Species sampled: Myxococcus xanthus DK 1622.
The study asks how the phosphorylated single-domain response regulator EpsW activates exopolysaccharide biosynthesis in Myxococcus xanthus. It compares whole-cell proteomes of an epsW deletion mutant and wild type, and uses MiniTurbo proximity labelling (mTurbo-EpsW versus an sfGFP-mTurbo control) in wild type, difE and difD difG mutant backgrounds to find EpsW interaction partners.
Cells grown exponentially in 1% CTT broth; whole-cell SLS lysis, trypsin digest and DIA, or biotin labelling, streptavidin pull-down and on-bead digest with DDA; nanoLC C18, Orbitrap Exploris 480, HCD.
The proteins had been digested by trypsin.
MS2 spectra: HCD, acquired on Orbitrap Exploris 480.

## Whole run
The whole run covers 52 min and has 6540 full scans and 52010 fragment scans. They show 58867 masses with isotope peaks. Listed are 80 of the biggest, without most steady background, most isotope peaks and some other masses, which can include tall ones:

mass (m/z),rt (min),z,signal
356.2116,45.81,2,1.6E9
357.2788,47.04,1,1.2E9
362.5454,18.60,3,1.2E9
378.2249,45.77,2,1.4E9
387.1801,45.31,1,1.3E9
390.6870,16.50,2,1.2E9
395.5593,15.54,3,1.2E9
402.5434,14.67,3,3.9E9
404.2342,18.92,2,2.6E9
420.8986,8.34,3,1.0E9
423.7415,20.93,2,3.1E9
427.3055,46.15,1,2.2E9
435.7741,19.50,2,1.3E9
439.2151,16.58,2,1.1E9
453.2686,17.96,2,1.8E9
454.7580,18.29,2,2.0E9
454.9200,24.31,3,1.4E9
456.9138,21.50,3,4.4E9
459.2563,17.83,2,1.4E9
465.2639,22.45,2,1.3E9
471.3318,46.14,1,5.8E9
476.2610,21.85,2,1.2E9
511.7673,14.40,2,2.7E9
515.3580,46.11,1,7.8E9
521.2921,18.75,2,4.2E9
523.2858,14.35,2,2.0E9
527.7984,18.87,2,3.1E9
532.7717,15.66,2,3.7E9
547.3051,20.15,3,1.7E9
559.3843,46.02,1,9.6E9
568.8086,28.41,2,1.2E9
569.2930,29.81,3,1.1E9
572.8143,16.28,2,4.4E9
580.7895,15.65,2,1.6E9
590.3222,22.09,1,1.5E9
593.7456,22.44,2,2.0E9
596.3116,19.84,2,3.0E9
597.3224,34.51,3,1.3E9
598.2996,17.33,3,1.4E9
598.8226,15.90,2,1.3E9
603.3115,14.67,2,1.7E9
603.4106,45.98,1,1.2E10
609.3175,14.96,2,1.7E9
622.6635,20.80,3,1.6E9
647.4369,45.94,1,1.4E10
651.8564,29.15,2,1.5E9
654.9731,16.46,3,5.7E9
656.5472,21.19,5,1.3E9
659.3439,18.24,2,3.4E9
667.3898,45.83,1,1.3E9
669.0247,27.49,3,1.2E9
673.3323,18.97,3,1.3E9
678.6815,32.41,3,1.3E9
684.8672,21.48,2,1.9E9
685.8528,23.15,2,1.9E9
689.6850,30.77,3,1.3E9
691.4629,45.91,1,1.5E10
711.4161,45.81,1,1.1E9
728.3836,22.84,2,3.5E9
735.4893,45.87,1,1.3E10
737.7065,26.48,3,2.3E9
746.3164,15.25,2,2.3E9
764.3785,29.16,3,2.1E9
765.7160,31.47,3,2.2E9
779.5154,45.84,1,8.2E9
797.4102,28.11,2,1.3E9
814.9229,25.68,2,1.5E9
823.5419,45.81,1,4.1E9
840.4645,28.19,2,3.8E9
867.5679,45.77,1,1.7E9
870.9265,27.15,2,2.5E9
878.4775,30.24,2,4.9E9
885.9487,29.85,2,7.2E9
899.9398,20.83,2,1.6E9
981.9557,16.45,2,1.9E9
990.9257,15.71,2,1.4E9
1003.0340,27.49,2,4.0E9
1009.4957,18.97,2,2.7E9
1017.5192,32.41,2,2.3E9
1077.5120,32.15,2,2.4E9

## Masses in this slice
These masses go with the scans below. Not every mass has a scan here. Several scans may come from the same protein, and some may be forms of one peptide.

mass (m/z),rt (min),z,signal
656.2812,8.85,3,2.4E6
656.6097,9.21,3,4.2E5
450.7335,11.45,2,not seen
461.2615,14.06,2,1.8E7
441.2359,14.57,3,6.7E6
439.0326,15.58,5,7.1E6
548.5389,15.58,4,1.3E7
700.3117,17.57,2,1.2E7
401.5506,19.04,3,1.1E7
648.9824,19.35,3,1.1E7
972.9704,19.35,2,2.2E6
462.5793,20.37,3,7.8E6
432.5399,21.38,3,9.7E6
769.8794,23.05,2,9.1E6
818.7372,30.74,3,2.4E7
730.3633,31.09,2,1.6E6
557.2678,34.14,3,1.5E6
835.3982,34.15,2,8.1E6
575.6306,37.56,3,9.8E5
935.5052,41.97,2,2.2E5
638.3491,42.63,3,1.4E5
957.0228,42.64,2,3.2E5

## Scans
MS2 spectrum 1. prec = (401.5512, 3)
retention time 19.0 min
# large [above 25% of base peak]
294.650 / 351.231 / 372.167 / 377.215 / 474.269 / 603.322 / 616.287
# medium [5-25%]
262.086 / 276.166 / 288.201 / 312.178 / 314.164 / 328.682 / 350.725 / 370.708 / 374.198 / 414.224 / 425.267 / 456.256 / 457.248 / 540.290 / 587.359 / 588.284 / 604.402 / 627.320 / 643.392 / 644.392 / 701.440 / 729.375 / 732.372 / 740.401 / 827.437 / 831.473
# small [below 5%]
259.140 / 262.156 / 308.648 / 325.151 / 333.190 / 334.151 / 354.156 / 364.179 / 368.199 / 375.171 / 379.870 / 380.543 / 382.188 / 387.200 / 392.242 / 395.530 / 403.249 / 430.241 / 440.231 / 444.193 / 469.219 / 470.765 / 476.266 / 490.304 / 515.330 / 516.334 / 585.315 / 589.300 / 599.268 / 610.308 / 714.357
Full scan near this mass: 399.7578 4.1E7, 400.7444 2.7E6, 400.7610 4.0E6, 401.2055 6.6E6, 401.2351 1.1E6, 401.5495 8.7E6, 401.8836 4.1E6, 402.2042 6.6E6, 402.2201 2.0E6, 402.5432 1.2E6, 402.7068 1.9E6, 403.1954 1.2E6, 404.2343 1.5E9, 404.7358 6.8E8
Peaks accounted for: y2+ at 276.166 | y3+ at 377.215 | y4+ at 474.269 | y5+ at 587.359 | y7+ at 831.473 | b3+ at 372.167 | b4+ at 469.219 | b5+ at 616.287 | b5++ at 308.648 | b6+ at 729.375 | y2-NH3+ at 259.140 | y4-H2O+ at 456.256 | y4-NH3+ at 457.248 | b3-H2O+ at 354.156 | HPF internal at 382.188
ID: YAHPFLPTTR
How sure: 0.90
Source protein: Radical SAM domain protein (MXAN_5510, Q1D120)

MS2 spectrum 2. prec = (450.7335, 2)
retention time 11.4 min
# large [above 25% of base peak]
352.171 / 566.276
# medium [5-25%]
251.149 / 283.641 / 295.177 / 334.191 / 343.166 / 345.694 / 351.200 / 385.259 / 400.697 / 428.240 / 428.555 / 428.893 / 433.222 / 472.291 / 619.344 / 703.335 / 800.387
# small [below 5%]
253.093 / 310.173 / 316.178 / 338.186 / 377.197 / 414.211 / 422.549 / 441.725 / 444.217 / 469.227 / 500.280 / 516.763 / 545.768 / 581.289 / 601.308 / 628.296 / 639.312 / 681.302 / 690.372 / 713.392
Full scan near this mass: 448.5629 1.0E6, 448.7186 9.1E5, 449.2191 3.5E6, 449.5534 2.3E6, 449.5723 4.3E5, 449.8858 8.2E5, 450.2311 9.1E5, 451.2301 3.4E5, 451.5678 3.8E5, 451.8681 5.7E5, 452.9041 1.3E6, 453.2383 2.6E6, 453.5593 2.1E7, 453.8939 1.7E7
Peaks accounted for: y2+ at 338.186 | y3+ at 469.227 | y4+ at 566.276 | y4++ at 283.641 | y5+ at 703.335 | y5++ at 352.171 | y6+ at 800.387 | y6++ at 400.697 | b3+ at 334.191 | b3-H2O+ at 316.178
ID: VPHPMYR at M+1
How sure: 0.99
Source protein: Radical SAM domain protein (MXAN_5510, Q1D120)

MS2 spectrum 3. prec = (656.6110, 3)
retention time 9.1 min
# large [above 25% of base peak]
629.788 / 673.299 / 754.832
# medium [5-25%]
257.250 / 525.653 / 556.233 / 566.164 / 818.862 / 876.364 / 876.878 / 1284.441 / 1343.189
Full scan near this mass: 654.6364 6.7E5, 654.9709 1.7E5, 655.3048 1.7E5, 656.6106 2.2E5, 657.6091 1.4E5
Peaks accounted for: y11++ at 629.788 | y12++ at 673.299 | y13++ at 754.832 | y14++ at 818.862 | PGGQTN[Deamidated] internal at 556.233
ID: SEDQYSPGGQTN[Deamidated]C[Carbamidomethyl]RPDR
How sure: 0.80
Alternatives: SEDQYSPGGQ[Deamidated]TNC[Carbamidomethyl]RPDR - 0.10
Same sequence; the site is what is uncertain.
Source protein: Radical SAM domain protein (MXAN_5510, Q1D120)

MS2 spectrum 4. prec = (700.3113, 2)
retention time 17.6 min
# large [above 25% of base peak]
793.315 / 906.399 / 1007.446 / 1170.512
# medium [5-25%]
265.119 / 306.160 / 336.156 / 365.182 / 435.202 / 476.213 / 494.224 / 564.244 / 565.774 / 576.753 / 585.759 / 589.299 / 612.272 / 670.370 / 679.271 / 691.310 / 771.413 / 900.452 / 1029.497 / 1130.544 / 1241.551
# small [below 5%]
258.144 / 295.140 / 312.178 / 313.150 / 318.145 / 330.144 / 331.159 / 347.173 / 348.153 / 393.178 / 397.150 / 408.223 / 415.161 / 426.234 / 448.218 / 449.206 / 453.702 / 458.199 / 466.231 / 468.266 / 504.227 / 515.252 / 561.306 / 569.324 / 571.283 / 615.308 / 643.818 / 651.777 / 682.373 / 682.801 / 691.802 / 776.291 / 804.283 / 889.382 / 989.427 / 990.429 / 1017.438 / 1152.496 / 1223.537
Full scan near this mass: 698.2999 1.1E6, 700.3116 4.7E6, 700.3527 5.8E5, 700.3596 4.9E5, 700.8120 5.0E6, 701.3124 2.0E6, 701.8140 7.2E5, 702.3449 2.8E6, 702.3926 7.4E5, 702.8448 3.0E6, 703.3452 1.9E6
Peaks accounted for: y2+ at 306.160 | y3+ at 435.202 | y4+ at 564.244 | y5+ at 679.271 | y6+ at 793.315 | y7+ at 906.399 | y7++ at 453.702 | y8+ at 1007.446 | y8++ at 504.227 | y9+ at 1170.512 | y9++ at 585.759 | y10+ at 1241.551 | b4+ at 393.178 | b5+ at 494.224 | y6-NH3+ at 776.291 | y8-H2O+ at 989.427 | y8-NH3+ at 990.429 | y9-H2O+ at 1152.496 | y9-H2O++ at 576.753 | y10-H2O+ at 1223.537 | y10-H2O++ at 612.272 | b5-H2O+ at 476.213 | b6-H2O+ at 589.299 | a4+ at 365.182 | a5+ at 466.231 | prec-H2O++ at 691.310 | prec-NH3++ at 691.802 | YT internal at 265.119 | TAY-H2O internal at 318.145 | TAY internal at 336.156
ID: GTAYTINDEEMR
How sure: 0.99
Source protein: Radical SAM domain protein (MXAN_5510, Q1D120)

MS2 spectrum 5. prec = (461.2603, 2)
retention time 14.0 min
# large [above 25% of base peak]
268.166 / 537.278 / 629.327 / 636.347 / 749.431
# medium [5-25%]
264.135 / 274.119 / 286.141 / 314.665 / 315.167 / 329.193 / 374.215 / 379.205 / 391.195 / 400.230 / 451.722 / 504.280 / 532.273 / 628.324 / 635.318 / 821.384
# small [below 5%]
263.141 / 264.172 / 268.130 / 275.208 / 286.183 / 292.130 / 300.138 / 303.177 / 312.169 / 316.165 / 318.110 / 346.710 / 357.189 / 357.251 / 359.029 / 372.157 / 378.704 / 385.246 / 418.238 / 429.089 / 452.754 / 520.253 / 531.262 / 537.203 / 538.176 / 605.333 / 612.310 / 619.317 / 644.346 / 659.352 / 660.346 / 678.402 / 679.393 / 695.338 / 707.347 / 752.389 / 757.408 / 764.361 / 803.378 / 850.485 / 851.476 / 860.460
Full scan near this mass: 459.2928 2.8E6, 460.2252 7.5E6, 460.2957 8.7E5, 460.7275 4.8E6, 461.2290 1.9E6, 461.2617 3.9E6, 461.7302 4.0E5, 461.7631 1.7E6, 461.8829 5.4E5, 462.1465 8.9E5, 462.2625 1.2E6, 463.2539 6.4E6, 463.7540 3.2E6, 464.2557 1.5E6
Peaks accounted for: y2+ at 303.177 | y3+ at 374.215 | y4+ at 537.278 | y5+ at 636.347 | y6+ at 749.431 | y7+ at 850.485 | b4+ at 385.246 | y3-NH3+ at 357.189 | y4-NH3+ at 520.253 | y5-NH3+ at 619.317 | b3-H2O+ at 268.166 | a4+ at 357.251 | VY internal at 263.141
ID: ATIVYAQR
How sure: 0.99
Source protein: Radical SAM domain protein (MXAN_5510, Q1D120)
Likely co-fragmented peptide: VGEMISER/2 at m/z 460.73, with b3+ at 286.141 | y3+ at 391.195 | y4+ at 504.280 | y5+ at 635.318 | y6+ at 764.361 | y7+ at 821.384

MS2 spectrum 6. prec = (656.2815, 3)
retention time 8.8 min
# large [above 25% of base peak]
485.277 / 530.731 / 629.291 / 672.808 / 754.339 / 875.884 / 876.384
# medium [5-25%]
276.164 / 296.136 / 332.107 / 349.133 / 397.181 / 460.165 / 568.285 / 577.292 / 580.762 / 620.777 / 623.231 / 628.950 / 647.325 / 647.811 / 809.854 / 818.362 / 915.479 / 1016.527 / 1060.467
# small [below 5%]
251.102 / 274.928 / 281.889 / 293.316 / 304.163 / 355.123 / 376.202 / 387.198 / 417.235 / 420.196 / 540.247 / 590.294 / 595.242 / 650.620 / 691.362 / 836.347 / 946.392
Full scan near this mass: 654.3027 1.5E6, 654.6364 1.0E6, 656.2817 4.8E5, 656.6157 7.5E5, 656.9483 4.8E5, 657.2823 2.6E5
Peaks accounted for: y3+ at 387.198 | y10++ at 580.762 | y11++ at 629.291 | y12++ at 672.808 | y13++ at 754.339 | y14++ at 818.362 | y15++ at 875.884 | b3+ at 332.107 | b4+ at 460.165 | b5+ at 623.231 | y11-NH3++ at 620.777 | y14-NH3++ at 809.854 | YS internal at 251.102 | y15++ isotope at 876.384
ID: SEDQYSPGGQTNC[Carbamidomethyl]RPDR
How sure: 0.90
Source protein: Radical SAM domain protein (MXAN_5510, Q1D120)

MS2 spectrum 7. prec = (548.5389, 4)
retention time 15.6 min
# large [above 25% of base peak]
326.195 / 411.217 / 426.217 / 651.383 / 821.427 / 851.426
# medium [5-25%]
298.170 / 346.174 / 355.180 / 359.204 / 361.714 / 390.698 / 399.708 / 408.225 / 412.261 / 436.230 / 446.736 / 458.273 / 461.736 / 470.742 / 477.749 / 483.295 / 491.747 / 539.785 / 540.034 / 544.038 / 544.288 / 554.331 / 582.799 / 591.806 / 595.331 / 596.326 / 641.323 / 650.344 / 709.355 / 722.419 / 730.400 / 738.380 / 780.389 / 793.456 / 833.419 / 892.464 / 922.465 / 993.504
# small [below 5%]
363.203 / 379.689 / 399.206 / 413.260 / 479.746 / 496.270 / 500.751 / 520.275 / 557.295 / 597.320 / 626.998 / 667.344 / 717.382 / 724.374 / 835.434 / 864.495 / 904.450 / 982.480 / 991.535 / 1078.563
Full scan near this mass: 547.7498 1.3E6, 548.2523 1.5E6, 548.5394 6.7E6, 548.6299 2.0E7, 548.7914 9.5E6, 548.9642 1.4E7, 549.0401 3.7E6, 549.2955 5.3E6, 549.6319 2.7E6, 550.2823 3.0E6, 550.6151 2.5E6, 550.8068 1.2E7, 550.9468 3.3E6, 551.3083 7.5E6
Peaks accounted for: y3+ at 359.204 | y4+ at 458.273 | y5+ at 595.331 | y5++ at 298.170 | y6+ at 724.374 | y7+ at 821.427 | y7++ at 411.217 | y8+ at 892.464 | y8++ at 446.736 | y9+ at 991.535 | y9++ at 496.270 | y10+ at 1078.563 | y10++ at 539.785 | y11++ at 596.326 | y14++ at 717.382 | b10++ at 500.751 | b11++ at 557.295 | b13++ at 650.344 | b8-H2O++ at 399.206 | b10-H2O+ at 982.480 | b10-H2O++ at 491.747 | b12-H2O++ at 591.806 | prec-H2O++++ at 544.038 | prec-NH3++++ at 544.288
ID: ELAAHHVGGQLSVAPEHVSPR
How sure: 0.99
Source protein: Radical SAM domain protein (MXAN_5510, Q1D120)

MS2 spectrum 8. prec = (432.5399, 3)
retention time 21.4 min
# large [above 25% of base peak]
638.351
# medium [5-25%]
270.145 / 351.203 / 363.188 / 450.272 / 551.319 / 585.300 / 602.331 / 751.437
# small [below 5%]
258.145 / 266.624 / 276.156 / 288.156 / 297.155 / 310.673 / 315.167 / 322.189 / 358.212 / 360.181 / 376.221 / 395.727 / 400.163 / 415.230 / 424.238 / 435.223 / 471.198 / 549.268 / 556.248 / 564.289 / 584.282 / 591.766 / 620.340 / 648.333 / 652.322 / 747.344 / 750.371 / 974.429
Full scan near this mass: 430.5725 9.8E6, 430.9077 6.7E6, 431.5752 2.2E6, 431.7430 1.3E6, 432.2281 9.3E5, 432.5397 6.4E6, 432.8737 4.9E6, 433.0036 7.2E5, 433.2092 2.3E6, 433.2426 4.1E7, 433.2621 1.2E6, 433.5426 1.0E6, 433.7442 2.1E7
Peaks accounted for: y2+ at 276.156 | y3+ at 363.188 | y4+ at 549.268 | y7+ at 974.429 | y8++ at 556.248 | y9++ at 591.766 | b3+ at 322.189 | b5+ at 584.282 | b6+ at 747.344 | y2-H2O+ at 258.145 | y4-NH3++ at 266.624
ID: IAHFDYWSEK
How sure: 0.90
Source protein: Radical SAM domain protein (MXAN_5510, Q1D120)

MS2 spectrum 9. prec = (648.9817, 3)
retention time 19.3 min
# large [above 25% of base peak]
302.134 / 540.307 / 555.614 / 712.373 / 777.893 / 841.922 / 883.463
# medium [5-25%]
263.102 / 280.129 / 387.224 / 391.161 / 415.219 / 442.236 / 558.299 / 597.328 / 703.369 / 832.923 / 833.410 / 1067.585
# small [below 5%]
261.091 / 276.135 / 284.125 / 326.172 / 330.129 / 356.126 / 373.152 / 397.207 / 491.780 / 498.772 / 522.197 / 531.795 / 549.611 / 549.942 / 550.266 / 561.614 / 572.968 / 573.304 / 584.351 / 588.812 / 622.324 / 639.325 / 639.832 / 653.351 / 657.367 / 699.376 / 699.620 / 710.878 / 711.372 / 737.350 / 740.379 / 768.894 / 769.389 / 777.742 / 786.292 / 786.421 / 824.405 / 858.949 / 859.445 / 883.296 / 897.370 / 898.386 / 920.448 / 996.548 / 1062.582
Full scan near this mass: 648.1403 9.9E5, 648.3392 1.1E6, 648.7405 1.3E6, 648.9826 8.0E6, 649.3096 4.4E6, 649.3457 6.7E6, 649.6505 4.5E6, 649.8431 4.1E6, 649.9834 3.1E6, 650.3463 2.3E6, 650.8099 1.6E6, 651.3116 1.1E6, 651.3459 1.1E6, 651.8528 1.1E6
Peaks accounted for: y5+ at 584.351 | y9++ at 491.780 | y10++ at 540.307 | y11++ at 597.328 | y13++ at 712.373 | y14++ at 777.893 | y15++ at 841.922 | y15+++ at 561.614 | b2+ at 263.102 | b3+ at 391.161 | b4+ at 522.197 | y10-NH3+ at 1062.582 | y10-NH3++ at 531.795 | y11-NH3++ at 588.812 | y13-H2O++ at 703.369 | y14-H2O++ at 768.894 | y15-H2O++ at 832.923 | y15-NH3++ at 833.410 | b3-H2O+ at 373.152 | ME internal at 261.091 | FQ internal at 276.135 | y14-H2O++ isotope at 769.389
ID: DFQMETNPGNARPLAQR
How sure: 0.90
Source protein: Radical SAM domain protein (MXAN_5510, Q1D120)

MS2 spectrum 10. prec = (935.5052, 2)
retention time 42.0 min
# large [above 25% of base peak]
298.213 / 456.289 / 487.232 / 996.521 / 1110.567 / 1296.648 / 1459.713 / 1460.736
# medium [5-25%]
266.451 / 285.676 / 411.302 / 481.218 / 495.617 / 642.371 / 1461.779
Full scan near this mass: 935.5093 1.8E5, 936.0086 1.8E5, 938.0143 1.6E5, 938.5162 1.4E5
Peaks accounted for: y4+ at 456.289 | y5+ at 642.371 | y8+ at 996.521 | y9+ at 1110.567 | y10+ at 1296.648 | y11+ at 1459.713 | b3+ at 298.213
ID: ALLLYWNPEQWPLAR
How sure: 0.99
Source protein: Radical SAM domain protein (MXAN_5510, Q1D120)

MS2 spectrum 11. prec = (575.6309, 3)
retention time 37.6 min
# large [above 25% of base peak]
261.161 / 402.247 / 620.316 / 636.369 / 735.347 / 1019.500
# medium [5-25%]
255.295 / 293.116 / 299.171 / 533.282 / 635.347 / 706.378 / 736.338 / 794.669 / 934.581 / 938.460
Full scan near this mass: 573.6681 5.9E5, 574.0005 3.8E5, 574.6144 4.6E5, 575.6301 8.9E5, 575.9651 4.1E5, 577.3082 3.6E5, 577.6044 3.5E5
Peaks accounted for: y3+ at 402.247 | y4+ at 533.282 | y5+ at 620.316 | y6+ at 735.347 | y9+ at 1019.500 | b2+ at 261.161 | b6+ at 635.347 | GVAA internal at 299.171
ID: LFFGVAAGNLDSMLNR
How sure: 0.90
Source protein: Radical SAM domain protein (MXAN_5510, Q1D120)

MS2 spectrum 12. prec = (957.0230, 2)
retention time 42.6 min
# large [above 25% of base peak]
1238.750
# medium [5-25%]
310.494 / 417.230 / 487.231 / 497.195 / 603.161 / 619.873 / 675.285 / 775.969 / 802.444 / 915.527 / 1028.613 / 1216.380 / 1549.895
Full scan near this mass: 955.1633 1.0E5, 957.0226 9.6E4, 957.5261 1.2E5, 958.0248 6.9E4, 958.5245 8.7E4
Peaks accounted for: y8+ at 802.444 | y9+ at 915.527 | y10+ at 1028.613 | y12+ at 1238.750 | y12++ at 619.873 | y15+ at 1549.895
ID: EAYPDVPIILGGIEASLR
How sure: 0.90
Source protein: Radical SAM domain protein (MXAN_5510, Q1D120)

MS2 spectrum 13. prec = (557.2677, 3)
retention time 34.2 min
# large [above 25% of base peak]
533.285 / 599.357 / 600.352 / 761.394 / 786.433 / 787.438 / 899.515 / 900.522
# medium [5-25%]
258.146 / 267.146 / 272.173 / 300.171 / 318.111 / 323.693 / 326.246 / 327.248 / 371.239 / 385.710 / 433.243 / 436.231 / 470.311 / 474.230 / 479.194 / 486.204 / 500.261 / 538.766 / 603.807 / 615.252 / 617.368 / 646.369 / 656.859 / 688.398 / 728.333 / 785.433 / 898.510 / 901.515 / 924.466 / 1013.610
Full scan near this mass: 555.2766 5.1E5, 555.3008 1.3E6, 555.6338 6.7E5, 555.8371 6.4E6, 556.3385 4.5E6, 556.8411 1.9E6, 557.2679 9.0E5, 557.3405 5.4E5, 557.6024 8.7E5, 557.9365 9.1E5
Peaks accounted for: y3+ at 436.231 | y4+ at 533.285 | y4++ at 267.146 | y5+ at 646.369 | y6+ at 761.394 | y7+ at 924.466 | b3+ at 258.146 | b5-H2O+ at 486.204 | b6-H2O+ at 615.252 | b7-H2O+ at 728.333 | AMD internal at 318.111
ID: SVAMDELYDLPFNR
How sure: 0.90
Source protein: Radical SAM domain protein (MXAN_5510, Q1D120)
Likely co-fragmented peptide: VLLWEVVPR/2 at m/z 555.84, with y2+ at 272.173 | b3+ at 326.246 | y3+ at 371.239 | y4+ at 470.311 | y5+ at 599.357 | y6+ at 785.433

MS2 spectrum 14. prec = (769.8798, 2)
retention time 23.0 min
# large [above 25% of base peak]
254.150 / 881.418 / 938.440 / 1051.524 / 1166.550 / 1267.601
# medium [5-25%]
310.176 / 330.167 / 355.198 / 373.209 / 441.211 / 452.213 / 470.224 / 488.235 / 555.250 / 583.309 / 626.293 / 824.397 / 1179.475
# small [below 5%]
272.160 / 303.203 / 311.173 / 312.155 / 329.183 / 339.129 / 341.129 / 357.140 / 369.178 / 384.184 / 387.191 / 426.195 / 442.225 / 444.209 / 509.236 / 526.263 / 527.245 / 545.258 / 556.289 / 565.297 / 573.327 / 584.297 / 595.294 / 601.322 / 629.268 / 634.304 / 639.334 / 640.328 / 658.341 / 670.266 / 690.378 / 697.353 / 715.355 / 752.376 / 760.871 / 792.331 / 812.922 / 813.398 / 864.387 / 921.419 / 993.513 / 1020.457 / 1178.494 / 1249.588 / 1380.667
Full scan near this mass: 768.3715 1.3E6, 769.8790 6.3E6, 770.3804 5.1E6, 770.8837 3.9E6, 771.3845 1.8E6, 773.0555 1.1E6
Peaks accounted for: y2+ at 310.176 | y3+ at 441.211 | y5+ at 626.293 | y7+ at 824.397 | y8+ at 881.418 | y9+ at 938.440 | y10+ at 1051.524 | y10++ at 526.263 | y11+ at 1166.550 | y12+ at 1267.601 | y12++ at 634.304 | y13+ at 1380.667 | b3+ at 272.160 | b4+ at 373.209 | b5+ at 488.235 | b6+ at 601.322 | b7+ at 658.341 | b8+ at 715.355 | y8-NH3+ at 864.387 | y9-NH3+ at 921.419 | y12-H2O+ at 1249.588 | b3-H2O+ at 254.150 | b4-H2O+ at 355.198 | b5-H2O+ at 470.224 | b6-H2O+ at 583.309 | b7-H2O+ at 640.328 | b8-H2O+ at 697.353 | a6+ at 573.327 | prec-H2O++ at 760.871 | ITD-H2O internal at 312.155 | ITD internal at 330.167
ID: GTITDLGGPTANMYK
How sure: 0.99
Source protein: Radical SAM domain protein (MXAN_5510, Q1D120)

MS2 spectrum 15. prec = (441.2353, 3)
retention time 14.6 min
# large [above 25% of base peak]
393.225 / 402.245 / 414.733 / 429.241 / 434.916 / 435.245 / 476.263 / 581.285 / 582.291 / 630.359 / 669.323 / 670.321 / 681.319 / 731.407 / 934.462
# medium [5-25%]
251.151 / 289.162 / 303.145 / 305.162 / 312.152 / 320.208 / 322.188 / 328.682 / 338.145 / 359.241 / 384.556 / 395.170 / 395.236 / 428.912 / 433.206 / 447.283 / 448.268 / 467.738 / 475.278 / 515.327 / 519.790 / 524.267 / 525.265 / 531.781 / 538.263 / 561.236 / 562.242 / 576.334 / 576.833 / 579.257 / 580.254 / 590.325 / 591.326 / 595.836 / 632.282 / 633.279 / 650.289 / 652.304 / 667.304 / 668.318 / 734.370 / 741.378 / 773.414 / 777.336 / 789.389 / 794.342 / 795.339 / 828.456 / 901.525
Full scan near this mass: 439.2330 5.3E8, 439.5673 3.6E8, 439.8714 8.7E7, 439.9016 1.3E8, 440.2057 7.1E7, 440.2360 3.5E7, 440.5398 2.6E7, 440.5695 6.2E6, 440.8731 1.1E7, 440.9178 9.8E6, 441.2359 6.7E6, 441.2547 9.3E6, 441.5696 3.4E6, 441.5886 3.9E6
Peaks accounted for: y4+ at 538.263 | y5+ at 667.304 | y8+ at 934.462 | y8++ at 467.738 | y9++ at 531.781 | y10++ at 595.836
ID: MKKPGIESFER
How sure: 0.85
Source protein: Radical SAM domain protein (MXAN_5510, Q1D120)
Likely co-fragmented peptide: AEHGPSASGMAFR/3 at m/z 439.87, with y2+ at 322.188 | b3+ at 338.145 | y3+ at 393.225 | b4+ at 395.170 | y4+ at 524.267 | b6+ at 579.257 | y5+ at 581.285 | b7+ at 650.289 | y6+ at 668.318 | b9+ at 794.342

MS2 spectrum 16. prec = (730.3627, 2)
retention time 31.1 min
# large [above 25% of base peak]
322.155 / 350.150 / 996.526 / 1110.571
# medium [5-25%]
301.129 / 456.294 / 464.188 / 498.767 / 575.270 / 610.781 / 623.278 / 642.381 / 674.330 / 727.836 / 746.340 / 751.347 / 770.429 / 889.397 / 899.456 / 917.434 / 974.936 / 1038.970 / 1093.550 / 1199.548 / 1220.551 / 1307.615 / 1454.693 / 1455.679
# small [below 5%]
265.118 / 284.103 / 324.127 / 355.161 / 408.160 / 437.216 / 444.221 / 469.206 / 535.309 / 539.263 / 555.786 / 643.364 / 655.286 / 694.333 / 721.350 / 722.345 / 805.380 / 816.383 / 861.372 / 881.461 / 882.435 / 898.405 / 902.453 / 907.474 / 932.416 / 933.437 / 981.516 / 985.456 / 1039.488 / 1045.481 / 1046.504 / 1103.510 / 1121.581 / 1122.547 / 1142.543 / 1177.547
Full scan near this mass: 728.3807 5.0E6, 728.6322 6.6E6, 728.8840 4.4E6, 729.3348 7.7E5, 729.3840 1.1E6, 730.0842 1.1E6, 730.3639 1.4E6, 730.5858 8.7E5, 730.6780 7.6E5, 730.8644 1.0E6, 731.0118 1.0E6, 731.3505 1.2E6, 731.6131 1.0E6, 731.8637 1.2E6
Against scan 10, the neutral mass is about 410.28 Da lighter. Recurring here: scan 10's y4+, y5+, y8+ and y9+.
Peaks accounted for: y4+ at 456.294 | y5+ at 642.381 | y6+ at 770.429 | y8+ at 996.526 | y8++ at 498.767 | y9+ at 1110.571 | y9++ at 555.786 | b2+ at 350.150 | b3+ at 464.188 | y7-H2O+ at 881.461 | y7-NH3+ at 882.435 | y9-NH3+ at 1093.550 | a2+ at 322.155 | prec-H2O++ at 721.350 | WN internal at 301.129 | PEQ internal at 355.161 | NPEQ internal at 469.206
ID: YWNPEQWPLAR
How sure: 0.99
Source protein: Radical SAM domain protein (MXAN_5510, Q1D120)

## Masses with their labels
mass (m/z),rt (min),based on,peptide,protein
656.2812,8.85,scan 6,SEDQYSPGGQTNC[Carbamidomethyl]RPDR,Radical SAM domain protein (Q1D120)
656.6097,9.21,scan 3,SEDQYSPGGQTN[Deamidated]C[Carbamidomethyl]RPDR (site uncertain),Radical SAM domain protein (Q1D120)
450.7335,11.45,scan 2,VPHPMYR at M+1,Radical SAM domain protein (Q1D120)
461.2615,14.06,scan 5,ATIVYAQR,Radical SAM domain protein (Q1D120)
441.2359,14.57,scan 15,MKKPGIESFER,Radical SAM domain protein (Q1D120)
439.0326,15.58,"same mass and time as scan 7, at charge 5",ELAAHHVGGQLSVAPEHVSPR,Radical SAM domain protein (Q1D120)
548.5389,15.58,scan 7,ELAAHHVGGQLSVAPEHVSPR,Radical SAM domain protein (Q1D120)
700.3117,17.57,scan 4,GTAYTINDEEMR,Radical SAM domain protein (Q1D120)
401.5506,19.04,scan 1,YAHPFLPTTR,Radical SAM domain protein (Q1D120)
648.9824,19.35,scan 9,DFQMETNPGNARPLAQR,Radical SAM domain protein (Q1D120)
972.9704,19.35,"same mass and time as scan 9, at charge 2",DFQMETNPGNARPLAQR,Radical SAM domain protein (Q1D120)
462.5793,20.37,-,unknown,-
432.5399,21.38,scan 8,IAHFDYWSEK,Radical SAM domain protein (Q1D120)
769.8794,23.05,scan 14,GTITDLGGPTANMYK,Radical SAM domain protein (Q1D120)
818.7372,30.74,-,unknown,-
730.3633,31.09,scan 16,YWNPEQWPLAR,Radical SAM domain protein (Q1D120)
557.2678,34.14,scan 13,SVAMDELYDLPFNR,Radical SAM domain protein (Q1D120)
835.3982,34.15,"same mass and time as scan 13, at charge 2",SVAMDELYDLPFNR,Radical SAM domain protein (Q1D120)
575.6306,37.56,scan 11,LFFGVAAGNLDSMLNR,Radical SAM domain protein (Q1D120)
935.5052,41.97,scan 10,ALLLYWNPEQWPLAR,Radical SAM domain protein (Q1D120)
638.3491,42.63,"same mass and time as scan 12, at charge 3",EAYPDVPIILGGIEASLR,Radical SAM domain protein (Q1D120)
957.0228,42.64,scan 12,EAYPDVPIILGGIEASLR,Radical SAM domain protein (Q1D120)

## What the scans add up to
- Scans 1, 2, 3, 4, 5, 6, 7, 8, 9, 10, 11, 12, 13, 14, 15 and 16: 15 peptides of Radical SAM domain protein (MXAN_5510, Q1D120). These scans cover residues 7-16, 81-96, 105-129, 132-149, 151-160, 204-215, 252-268, 296-316, 375-389, 458-478, 483-493 and 585-599 of its 671 residues.